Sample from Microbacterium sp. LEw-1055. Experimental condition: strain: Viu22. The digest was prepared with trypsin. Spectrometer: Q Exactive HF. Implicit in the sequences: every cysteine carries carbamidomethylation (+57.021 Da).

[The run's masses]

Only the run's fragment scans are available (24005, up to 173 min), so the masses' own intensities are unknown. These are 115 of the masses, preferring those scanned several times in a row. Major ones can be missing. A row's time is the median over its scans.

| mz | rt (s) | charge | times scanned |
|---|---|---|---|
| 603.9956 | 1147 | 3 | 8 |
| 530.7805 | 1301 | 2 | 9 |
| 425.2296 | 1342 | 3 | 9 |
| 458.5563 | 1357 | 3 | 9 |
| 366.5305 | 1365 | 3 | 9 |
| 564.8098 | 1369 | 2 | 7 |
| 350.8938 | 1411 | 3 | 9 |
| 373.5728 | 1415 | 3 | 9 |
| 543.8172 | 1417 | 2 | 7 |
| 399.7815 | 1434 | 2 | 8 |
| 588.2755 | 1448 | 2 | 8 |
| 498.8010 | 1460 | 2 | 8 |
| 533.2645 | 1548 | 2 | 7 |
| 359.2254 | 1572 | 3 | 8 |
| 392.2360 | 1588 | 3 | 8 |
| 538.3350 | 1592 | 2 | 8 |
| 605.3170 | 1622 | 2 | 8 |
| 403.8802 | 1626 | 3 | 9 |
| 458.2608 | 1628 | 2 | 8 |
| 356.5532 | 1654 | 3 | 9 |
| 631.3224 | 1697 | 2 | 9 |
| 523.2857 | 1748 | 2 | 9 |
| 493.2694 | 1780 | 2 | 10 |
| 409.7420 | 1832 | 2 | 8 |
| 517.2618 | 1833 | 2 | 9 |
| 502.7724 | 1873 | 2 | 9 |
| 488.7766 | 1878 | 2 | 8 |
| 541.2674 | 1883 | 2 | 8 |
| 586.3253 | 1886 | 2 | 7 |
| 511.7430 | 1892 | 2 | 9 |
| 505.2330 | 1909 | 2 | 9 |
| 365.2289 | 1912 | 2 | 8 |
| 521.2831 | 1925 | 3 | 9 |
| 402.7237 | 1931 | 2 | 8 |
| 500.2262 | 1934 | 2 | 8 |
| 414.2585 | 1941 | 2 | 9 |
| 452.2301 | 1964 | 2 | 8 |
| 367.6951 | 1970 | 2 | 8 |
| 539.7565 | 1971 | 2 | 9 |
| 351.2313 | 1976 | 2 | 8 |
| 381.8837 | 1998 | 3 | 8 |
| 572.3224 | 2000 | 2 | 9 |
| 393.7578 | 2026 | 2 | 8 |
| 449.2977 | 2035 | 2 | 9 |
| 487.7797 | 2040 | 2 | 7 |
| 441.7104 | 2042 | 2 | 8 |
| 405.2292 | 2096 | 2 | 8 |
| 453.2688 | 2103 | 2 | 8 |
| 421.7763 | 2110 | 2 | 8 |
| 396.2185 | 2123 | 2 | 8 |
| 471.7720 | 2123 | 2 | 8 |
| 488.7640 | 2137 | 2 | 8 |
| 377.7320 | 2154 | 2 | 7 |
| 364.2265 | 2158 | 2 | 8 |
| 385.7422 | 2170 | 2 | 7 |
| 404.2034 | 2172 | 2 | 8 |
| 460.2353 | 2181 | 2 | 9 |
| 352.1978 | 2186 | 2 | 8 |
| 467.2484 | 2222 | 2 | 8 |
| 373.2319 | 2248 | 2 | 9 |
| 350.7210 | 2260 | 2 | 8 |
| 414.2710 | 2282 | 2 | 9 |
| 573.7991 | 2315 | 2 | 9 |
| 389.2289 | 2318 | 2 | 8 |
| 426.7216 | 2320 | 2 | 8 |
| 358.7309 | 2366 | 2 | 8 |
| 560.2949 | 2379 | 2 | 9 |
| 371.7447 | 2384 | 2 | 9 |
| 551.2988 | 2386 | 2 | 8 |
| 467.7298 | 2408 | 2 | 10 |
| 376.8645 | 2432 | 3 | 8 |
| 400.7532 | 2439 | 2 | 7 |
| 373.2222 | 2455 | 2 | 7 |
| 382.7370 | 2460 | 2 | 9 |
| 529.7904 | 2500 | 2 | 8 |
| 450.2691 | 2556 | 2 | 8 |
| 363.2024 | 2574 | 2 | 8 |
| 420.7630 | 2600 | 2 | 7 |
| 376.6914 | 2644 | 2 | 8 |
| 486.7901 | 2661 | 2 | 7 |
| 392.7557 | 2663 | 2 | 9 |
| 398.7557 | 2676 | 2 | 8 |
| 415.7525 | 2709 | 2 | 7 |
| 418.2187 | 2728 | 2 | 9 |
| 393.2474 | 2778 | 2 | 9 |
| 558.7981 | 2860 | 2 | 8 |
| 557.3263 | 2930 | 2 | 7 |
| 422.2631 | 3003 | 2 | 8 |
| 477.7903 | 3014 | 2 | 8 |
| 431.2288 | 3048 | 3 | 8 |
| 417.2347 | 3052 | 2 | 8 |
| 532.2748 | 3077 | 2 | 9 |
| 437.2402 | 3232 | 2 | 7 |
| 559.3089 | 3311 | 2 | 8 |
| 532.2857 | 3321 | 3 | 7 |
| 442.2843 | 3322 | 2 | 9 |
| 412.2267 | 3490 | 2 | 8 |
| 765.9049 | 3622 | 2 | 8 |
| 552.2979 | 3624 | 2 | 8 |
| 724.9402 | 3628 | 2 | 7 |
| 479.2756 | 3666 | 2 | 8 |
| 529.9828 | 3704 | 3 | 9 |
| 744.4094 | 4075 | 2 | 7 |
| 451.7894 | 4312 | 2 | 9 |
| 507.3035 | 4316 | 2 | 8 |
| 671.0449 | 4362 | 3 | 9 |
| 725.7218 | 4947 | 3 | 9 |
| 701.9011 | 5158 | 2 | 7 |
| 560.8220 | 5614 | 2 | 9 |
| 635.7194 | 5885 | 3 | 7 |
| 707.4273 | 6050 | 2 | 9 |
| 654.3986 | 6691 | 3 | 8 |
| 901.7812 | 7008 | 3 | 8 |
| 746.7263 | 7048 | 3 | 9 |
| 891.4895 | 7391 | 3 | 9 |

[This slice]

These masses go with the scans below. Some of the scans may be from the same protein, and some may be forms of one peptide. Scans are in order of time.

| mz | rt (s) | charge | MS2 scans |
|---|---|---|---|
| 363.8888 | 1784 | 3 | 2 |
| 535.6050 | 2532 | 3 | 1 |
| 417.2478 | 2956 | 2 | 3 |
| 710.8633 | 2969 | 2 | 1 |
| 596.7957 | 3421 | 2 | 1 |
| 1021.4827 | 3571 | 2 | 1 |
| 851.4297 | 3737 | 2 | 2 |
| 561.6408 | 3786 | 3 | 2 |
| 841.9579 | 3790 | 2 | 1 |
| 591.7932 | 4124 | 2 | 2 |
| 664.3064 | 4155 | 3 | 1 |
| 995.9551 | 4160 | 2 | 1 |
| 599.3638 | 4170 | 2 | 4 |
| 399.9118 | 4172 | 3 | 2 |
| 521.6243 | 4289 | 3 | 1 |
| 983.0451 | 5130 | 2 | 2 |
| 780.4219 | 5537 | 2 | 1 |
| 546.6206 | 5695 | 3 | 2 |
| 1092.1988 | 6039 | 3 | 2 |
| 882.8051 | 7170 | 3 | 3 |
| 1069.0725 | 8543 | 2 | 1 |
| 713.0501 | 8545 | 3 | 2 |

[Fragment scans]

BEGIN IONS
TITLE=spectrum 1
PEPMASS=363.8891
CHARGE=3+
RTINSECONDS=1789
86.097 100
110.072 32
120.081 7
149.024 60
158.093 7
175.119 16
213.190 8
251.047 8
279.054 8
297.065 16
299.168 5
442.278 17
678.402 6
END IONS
Assignments: [(175.119, "y1 +R"), (442.278, "y4 +PAV"), (678.402, "y6 +VH"), (299.168, "b3 +LNA"), (158.093, "y1-17"), (86.097, "imm(L/I)"), (110.072, "imm(H)")]
ID: LNAIVHPAVR
Match probability: 0.80
Close rivals: LNALVHPAVR - 0.10
Leucine and isoleucine cannot be told apart here.

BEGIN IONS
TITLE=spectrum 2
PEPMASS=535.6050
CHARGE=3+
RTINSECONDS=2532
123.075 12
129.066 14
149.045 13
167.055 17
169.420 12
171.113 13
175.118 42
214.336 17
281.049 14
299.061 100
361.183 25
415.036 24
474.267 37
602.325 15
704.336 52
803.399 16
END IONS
Assignments: [(175.118, "y1 +R"), (361.183, "y3 +GE"), (474.267, "y4 +L"), (602.325, "y5 +Q"), (704.336, "b6"), (803.399, "b7 +V"), (171.113, "int VA")]
ID: YRPSAEVAEQLGER
Match probability: 0.90

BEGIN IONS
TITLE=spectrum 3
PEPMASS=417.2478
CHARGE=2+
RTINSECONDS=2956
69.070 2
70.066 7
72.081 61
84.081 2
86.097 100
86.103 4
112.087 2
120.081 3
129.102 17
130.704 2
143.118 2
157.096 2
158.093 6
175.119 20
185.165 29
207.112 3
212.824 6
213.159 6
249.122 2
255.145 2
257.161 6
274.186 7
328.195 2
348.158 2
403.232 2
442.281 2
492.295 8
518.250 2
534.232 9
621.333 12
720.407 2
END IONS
Assignments: [(175.119, "y1 +R"), (274.186, "y2 +V"), (492.295, "y4 +FA"), (621.333, "y5 +E"), (720.407, "y6 +V"), (213.159, "b2 +IV"), (158.093, "y1-17"), (257.161, "y2-17"), (328.195, "y3-17"), (185.165, "a2"), (348.158, "int EFA"), (72.081, "imm(V)"), (86.097, "imm(L/I)"), (112.087, "imm(R-17)"), (120.081, "imm(F)")]
ID: IVEFAVR
Match probability: 0.99

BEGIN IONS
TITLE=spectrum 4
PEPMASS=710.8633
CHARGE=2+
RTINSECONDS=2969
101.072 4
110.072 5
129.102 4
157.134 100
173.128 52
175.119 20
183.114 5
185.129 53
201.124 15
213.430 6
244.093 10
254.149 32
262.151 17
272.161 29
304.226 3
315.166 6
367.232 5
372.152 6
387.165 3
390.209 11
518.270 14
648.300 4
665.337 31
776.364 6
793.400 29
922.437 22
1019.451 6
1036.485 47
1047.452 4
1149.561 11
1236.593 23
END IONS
Assignments: [(175.119, "y1 +R"), (262.151, "y2 +S"), (390.209, "y3 +Q"), (518.270, "y4 +Q"), (665.337, "y5 +F"), (793.400, "y6 +Q"), (922.437, "y7 +E"), (1036.485, "y8 +N"), (1149.561, "y9 +I"), (1236.593, "y10 +S"), (185.129, "b2 +AI"), (272.161, "b3 +S"), (776.364, "y6-17"), (1019.451, "y8-17"), (254.149, "b3-18"), (367.232, "b4-18"), (157.134, "a2"), (173.128, "int IS-28"), (183.114, "int IS-18"), (201.124, "int IS"), (244.093, "int NE"), (315.166, "int SIN"), (372.152, "int NEQ"), (101.072, "imm(Q)")]
ID: AISINEQFQQSR
Match probability: 0.99

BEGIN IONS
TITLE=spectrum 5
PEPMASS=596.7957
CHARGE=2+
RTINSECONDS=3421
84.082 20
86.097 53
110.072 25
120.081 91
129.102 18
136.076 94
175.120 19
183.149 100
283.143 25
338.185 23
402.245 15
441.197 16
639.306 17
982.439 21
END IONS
Assignments: [(175.120, "y1 +R"), (338.185, "y2 +Y"), (639.306, "y5 +ATE"), (982.439, "y8 +DDI"), (441.197, "b4"), (183.149, "a2"), (86.097, "imm(L/I)"), (136.076, "imm(Y)")]
ID: PLDDIATEYR
Match probability: 0.99

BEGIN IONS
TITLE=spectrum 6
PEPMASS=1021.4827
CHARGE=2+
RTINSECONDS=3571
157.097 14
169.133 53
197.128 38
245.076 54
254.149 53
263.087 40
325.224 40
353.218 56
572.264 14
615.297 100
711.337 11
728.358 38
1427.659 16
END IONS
Assignments: [(263.087, "y2 +ED"), (615.297, "y6"), (572.264, "b5"), (728.358, "b7 +GV"), (1427.659, "b14"), (245.076, "y2-18"), (711.337, "b7-17"), (157.097, "int GV"), (169.133, "int VP-28"), (197.128, "int VP"), (254.149, "int GVP"), (353.218, "int VPVG")]
ID: KAEQDGVPDTESAVPVGVED
Match probability: 0.60

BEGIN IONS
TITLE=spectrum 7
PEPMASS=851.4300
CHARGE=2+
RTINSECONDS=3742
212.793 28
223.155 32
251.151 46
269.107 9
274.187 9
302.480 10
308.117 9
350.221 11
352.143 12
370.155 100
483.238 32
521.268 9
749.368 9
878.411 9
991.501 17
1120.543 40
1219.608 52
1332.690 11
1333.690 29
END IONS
Assignments: [(521.268, "y5"), (749.368, "y7 +EV"), (878.411, "y8 +E"), (991.501, "y9 +L"), (1120.543, "y10 +E"), (1219.608, "y11 +V"), (1332.690, "y12 +L"), (370.155, "b3 +TMH"), (483.238, "b4 +L"), (352.143, "b3-18"), (223.155, "int HL-28"), (251.151, "int HL"), (269.107, "int MH")]
ID: TMHLVELEEVSATRS
Match probability: 0.99

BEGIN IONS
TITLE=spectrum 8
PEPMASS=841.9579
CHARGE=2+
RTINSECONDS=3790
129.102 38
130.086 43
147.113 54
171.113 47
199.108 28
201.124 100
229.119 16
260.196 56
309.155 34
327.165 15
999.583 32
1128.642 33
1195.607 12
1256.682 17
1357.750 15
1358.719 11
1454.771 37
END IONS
Assignments: [(147.113, "y1 +K"), (260.196, "y2 +L"), (999.583, "y8"), (1128.642, "y9 +E"), (1256.682, "y10 +Q"), (1357.750, "y11 +T"), (1454.771, "y12 +P"), (229.119, "b2 +DL"), (129.102, "y1-18"), (130.086, "y1-17"), (201.124, "a2"), (171.113, "int PT-28"), (199.108, "int PT"), (309.155, "int PTQ-18"), (327.165, "int PTQ")]
ID: DLPTQENNIRLELK
Match probability: 0.99

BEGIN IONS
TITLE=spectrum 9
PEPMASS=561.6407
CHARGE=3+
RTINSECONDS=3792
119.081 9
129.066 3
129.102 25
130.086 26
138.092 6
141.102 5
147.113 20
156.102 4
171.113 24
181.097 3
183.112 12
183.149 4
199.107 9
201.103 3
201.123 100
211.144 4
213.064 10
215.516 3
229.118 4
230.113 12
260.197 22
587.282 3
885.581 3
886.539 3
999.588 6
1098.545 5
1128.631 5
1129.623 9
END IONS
Same neutral mass as scan 8, in a different charge state and at about the same time. Shared peaks include scan 8's b2, y1, y2, y8 and y9.
Assignments: [(147.113, "y1 +K"), (260.197, "y2 +L"), (999.588, "y8"), (1128.631, "y9 +E"), (229.118, "b2 +DL"), (129.102, "y1-18"), (130.086, "y1-17"), (201.123, "a2"), (171.113, "int PT-28"), (181.097, "int PT-18"), (183.149, "int LP-28"), (199.107, "int PT"), (211.144, "int LP"), (230.113, "int TQ")]
ID: DLPTQENNIRLELK
Match probability: 0.90

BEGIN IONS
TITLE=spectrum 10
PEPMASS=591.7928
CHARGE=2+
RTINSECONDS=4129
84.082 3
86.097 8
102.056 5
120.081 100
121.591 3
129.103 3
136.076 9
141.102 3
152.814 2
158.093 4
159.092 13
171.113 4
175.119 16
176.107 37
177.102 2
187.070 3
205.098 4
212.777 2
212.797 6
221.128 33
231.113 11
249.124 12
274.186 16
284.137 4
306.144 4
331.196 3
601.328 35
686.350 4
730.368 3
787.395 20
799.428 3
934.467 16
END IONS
Assignments: [(175.119, "y1 +R"), (601.328, "y5"), (730.368, "y6 +E"), (787.395, "y7 +G"), (934.467, "y8 +F"), (249.124, "b2 +FT"), (158.093, "y1-17"), (231.113, "b2-18"), (221.128, "a2"), (177.102, "int FG-28"), (187.070, "int GE"), (205.098, "int FG"), (306.144, "int TFG"), (86.097, "imm(L/I)"), (102.056, "imm(E)"), (120.081, "imm(F)")]
ID: FTFGEPLSER
Match probability: 0.99

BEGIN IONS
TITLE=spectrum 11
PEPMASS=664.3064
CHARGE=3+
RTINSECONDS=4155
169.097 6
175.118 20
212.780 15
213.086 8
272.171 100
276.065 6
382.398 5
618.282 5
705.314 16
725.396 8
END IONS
Assignments: [(175.118, "y1 +R"), (272.171, "y2 +P"), (725.396, "y7"), (169.097, "int PA"), (213.086, "int PD"), (276.065, "int CD")]
ID: MFCDITTPDGQPAVADPR
Match probability: 0.55
Close rivals: MFCDLTTPDGQPAVADPR - 0.05
Leucine and isoleucine cannot be told apart here.

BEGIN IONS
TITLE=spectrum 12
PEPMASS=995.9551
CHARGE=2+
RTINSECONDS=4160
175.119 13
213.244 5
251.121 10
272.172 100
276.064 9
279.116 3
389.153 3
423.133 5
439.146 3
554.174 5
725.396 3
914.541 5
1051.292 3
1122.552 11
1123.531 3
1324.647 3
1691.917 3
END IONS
Assignments: [(175.119, "y1 +R"), (272.172, "y2 +P"), (725.396, "y7"), (1122.552, "y11"), (1324.647, "y13 +TT"), (279.116, "b2 +MF"), (439.146, "b3 +C"), (554.174, "b4 +D"), (251.121, "a2"), (276.064, "int CD"), (423.133, "int FCD")]
ID: MFCDITTPDGQPAVADPR
Match probability: 0.80
Close rivals: MFCDLTTPDGQPAVADPR - 0.10
Leucine and isoleucine cannot be told apart here.

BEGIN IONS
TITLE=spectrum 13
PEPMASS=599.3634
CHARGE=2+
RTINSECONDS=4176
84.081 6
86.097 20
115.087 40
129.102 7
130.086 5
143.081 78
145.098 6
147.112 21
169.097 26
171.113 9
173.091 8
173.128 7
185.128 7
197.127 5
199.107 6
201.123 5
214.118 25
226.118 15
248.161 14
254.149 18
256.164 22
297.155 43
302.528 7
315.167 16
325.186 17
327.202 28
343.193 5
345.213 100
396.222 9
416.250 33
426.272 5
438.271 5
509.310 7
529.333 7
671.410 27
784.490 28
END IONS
Assignments: [(147.112, "y1 +K"), (248.161, "y2 +T"), (345.213, "y3 +P"), (416.250, "y4 +A"), (529.333, "y5 +L"), (671.410, "y7 +AA"), (784.490, "y8 +L"), (143.081, "b2 +AA"), (214.118, "b3 +A"), (315.167, "b4 +T"), (129.102, "y1-18"), (130.086, "y1-17"), (327.202, "y3-18"), (297.155, "b4-18"), (396.222, "b5-18"), (509.310, "b6-18"), (115.087, "a2"), (145.098, "int AT-28"), (169.097, "int AP"), (171.113, "int PT-28"), (173.091, "int AT"), (173.128, "int TV-28"), (185.128, "int LA"), (199.107, "int PT"), (201.123, "int TV"), (256.164, "int LAA"), (84.081, "imm(K-17)"), (86.097, "imm(L/I)")]
ID: AAATVLAALAPTK
Match probability: 0.99

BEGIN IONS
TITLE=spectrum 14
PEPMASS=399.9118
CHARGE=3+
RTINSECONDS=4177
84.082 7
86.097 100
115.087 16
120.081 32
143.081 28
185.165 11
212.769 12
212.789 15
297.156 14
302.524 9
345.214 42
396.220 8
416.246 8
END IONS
The same neutral mass as scan 13, in a different charge state and at about the same time. The peaks in common include that scan's b2, y3 and y4.
Assignments: [(345.214, "y3 +PTK"), (416.246, "y4 +A"), (143.081, "b2 +AA"), (297.156, "b4-18"), (396.220, "b5-18"), (115.087, "a2"), (84.082, "imm(K-17)"), (86.097, "imm(L/I)")]
ID: AAATVLAALAPTK
Match probability: 0.90

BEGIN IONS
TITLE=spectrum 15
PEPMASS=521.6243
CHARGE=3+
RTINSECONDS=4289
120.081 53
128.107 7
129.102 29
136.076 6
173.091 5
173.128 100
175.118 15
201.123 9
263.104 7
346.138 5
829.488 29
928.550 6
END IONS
Assignments: [(175.118, "y1 +R"), (829.488, "y7"), (928.550, "y8 +V"), (201.123, "b2 +TV"), (173.128, "a2"), (173.091, "int TA"), (263.104, "int FD"), (120.081, "imm(F)")]
ID: TVFDTAVGLENLKR
Match probability: 0.90

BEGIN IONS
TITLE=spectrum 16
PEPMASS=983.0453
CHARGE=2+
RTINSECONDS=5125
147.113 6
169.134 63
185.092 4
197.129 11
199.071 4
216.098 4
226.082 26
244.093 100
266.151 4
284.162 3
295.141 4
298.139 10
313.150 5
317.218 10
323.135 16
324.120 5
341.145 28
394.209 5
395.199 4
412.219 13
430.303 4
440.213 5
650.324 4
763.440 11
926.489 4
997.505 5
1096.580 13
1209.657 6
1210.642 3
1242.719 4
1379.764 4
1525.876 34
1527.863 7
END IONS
Assignments: [(147.113, "y1 +K"), (317.218, "y3 +GL"), (430.303, "y4 +I"), (1242.719, "y12"), (1525.876, "y15 +PSV"), (763.440, "y15^2"), (244.093, "b2 +EN"), (341.145, "b3 +P"), (440.213, "b4 +V"), (226.082, "b2-18"), (323.135, "b3-18"), (324.120, "b3-17"), (216.098, "a2"), (313.150, "a3"), (412.219, "a4"), (169.134, "int PV-28"), (185.092, "int PS"), (197.129, "int PV"), (266.151, "int VPS-18"), (284.162, "int VPS")]
ID: ENPVPSVTAGHIYAVIGLK
Match probability: 0.90

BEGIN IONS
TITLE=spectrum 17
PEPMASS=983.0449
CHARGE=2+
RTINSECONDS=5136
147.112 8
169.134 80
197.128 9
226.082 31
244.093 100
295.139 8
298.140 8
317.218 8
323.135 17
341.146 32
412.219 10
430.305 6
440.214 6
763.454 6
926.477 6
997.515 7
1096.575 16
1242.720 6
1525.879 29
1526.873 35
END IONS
Same precursor as scan 16 and at about the same time. Recurring here: scan 16's b2, b3, b4, y1, y3, y4, y12 and y15.
Assignments: [(147.112, "y1 +K"), (317.218, "y3 +GL"), (430.305, "y4 +I"), (1242.720, "y12"), (1525.879, "y15 +PSV"), (244.093, "b2 +EN"), (341.146, "b3 +P"), (440.214, "b4 +V"), (226.082, "b2-18"), (323.135, "b3-18"), (412.219, "a4"), (169.134, "int PV-28"), (197.128, "int PV"), (1526.873, "y15 iso1")]
ID: ENPVPSVTAGHIYAVIGLK
Match probability: 0.90

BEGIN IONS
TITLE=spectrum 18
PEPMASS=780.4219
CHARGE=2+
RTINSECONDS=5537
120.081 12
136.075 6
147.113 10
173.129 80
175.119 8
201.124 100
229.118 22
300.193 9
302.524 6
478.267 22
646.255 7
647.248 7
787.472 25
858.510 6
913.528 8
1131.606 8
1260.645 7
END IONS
Assignments: [(147.113, "y1 +K"), (478.267, "y4 +SLM"), (787.472, "y7 +PLV"), (858.510, "y8 +A"), (1131.606, "y11 +GTD"), (1260.645, "y12 +E"), (201.124, "b2 +SL"), (300.193, "b3 +V"), (173.129, "a2"), (229.118, "int VE")]
ID: SLVEGTDAPLVSLMK
Match probability: 0.99

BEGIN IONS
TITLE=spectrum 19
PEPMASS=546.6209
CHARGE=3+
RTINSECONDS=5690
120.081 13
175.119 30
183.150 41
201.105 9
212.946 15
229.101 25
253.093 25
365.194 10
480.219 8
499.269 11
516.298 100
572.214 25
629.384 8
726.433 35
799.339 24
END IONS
Assignments: [(175.119, "y1 +R"), (516.298, "y4 +PMI"), (629.384, "y5 +L"), (726.433, "y6 +P"), (365.194, "b3 +NLH"), (480.219, "b4 +D"), (799.339, "b7 +GFD"), (499.269, "y4-17"), (201.105, "int PM-28"), (229.101, "int PM"), (253.093, "int HD"), (120.081, "imm(F)")]
ID: NLHDGFDLPLPMIR
Match probability: 0.99

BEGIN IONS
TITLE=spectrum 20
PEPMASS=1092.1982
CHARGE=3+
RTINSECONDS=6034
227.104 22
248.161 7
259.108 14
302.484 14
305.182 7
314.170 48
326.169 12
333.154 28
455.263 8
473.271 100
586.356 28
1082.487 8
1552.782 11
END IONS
Assignments: [(248.161, "y2 +TK"), (305.182, "y3 +G"), (473.271, "y5 +PA"), (586.356, "y6 +I"), (1552.782, "y14"), (314.170, "b3 +ALE"), (455.263, "y5-18"), (227.104, "int PE"), (326.169, "int EPV"), (333.154, "int FGQ")]
ID: ALEFGQPEPVETYSSSPHLFEDLDIPAGTK
Match probability: 0.60

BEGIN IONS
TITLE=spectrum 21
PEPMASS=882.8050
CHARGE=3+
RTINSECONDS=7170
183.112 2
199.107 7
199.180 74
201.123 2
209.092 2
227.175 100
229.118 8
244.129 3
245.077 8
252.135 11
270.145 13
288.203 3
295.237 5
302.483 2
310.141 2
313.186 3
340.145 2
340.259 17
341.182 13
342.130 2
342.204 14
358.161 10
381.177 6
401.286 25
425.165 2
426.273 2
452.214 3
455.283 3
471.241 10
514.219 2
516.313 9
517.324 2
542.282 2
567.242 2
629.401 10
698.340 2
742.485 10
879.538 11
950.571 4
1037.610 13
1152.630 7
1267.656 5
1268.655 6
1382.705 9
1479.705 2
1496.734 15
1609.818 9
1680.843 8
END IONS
Assignments: [(288.203, "y2 +IR"), (401.286, "y3 +L"), (516.313, "y4 +D"), (629.401, "y5 +L"), (742.485, "y6 +L"), (879.538, "y7 +H"), (950.571, "y8 +A"), (1037.610, "y9 +S"), (1152.630, "y10 +D"), (1267.656, "y11 +D"), (1382.705, "y12 +D"), (1496.734, "y13 +N"), (1680.843, "y15 +AL"), (227.175, "b2 +LL"), (340.259, "b3 +I"), (1609.818, "b15"), (1479.705, "y13-17"), (199.180, "a2"), (199.107, "int PT"), (201.123, "int LD-28"), (229.118, "int LD"), (244.129, "int TAA"), (245.077, "int DE"), (252.135, "int PTA-18"), (270.145, "int PTA"), (341.182, "int PTAA"), (342.130, "int DEP"), (342.204, "int ILD"), (358.161, "int LDE"), (455.283, "int LILD"), (1268.655, "y11 iso1")]
ID: LLILDEPTAALNDDDSAHLLDLIR
Match probability: 0.99

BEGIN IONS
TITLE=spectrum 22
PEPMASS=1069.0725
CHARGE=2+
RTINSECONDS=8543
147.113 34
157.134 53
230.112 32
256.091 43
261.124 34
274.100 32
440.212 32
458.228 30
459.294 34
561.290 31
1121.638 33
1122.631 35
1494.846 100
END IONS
Assignments: [(147.113, "y1 +K"), (459.294, "y5"), (1121.638, "y11"), (1494.846, "y14 +PYL"), (458.228, "b5"), (440.212, "b5-18"), (157.134, "a2"), (230.112, "int SAA"), (261.124, "int PY"), (1122.631, "y11 iso1")]
ID: ALDSAANPYLAYALMLAAGLK
Match probability: 0.90

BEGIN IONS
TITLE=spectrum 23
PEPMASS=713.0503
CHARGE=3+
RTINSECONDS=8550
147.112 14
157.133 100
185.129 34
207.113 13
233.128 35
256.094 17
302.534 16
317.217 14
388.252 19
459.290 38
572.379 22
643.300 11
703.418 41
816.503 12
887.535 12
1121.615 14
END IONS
Assignments: [(147.112, "y1 +K"), (317.217, "y3 +GL"), (388.252, "y4 +A"), (459.290, "y5 +A"), (572.379, "y6 +L"), (703.418, "y7 +M"), (816.503, "y8 +L"), (887.535, "y9 +A"), (185.129, "b2 +AL"), (643.300, "b7"), (157.133, "a2")]
ID: ALDSAANPYLAYALMLAAGLK
Match probability: 0.99

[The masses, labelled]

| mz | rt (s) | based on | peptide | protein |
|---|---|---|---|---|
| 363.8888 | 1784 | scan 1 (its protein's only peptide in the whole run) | LNAIVHPAVR (I or L uncertain) | coaE (rests on one peptide) |
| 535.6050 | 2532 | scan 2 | YRPSAEVAEQLGER | - |
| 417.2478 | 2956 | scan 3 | IVEFAVR | - |
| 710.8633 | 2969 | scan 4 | AISINEQFQQSR | - |
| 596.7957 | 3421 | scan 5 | PLDDIATEYR | - |
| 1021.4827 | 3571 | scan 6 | KAEQDGVPDTESAVPVGVED (uncertain) | - |
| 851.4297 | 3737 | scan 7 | TMHLVELEEVSATRS | - |
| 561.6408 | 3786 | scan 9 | DLPTQENNIRLELK | - |
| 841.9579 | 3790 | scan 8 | DLPTQENNIRLELK | - |
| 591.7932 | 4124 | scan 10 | FTFGEPLSER | - |
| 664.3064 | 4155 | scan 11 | MFCDITTPDGQPAVADPR (uncertain) | glnA, if the peptide is right |
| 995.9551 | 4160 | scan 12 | MFCDITTPDGQPAVADPR (I or L uncertain) | glnA |
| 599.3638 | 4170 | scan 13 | AAATVLAALAPTK | - |
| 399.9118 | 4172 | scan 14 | AAATVLAALAPTK | - |
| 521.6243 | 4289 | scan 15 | TVFDTAVGLENLKR | - |
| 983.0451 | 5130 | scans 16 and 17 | ENPVPSVTAGHIYAVIGLK | - |
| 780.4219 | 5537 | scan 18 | SLVEGTDAPLVSLMK | - |
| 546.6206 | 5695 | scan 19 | NLHDGFDLPLPMIR | - |
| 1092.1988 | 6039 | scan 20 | ALEFGQPEPVETYSSSPHLFEDLDIPAGTK (uncertain) | - |
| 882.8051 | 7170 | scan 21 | LLILDEPTAALNDDDSAHLLDLIR | - |
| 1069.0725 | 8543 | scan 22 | ALDSAANPYLAYALMLAAGLK | glnA |
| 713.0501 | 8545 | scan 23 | ALDSAANPYLAYALMLAAGLK | glnA |

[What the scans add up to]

- Scans 12, 22 and 23: 2 peptides of Type I glutamate--ammonia ligase (glnA, A0ACD4BAU1, Microbacterium maritypicum). These scans cover residues 91-108 and 337-357 of its 445 residues. Scan 11 may belong here too.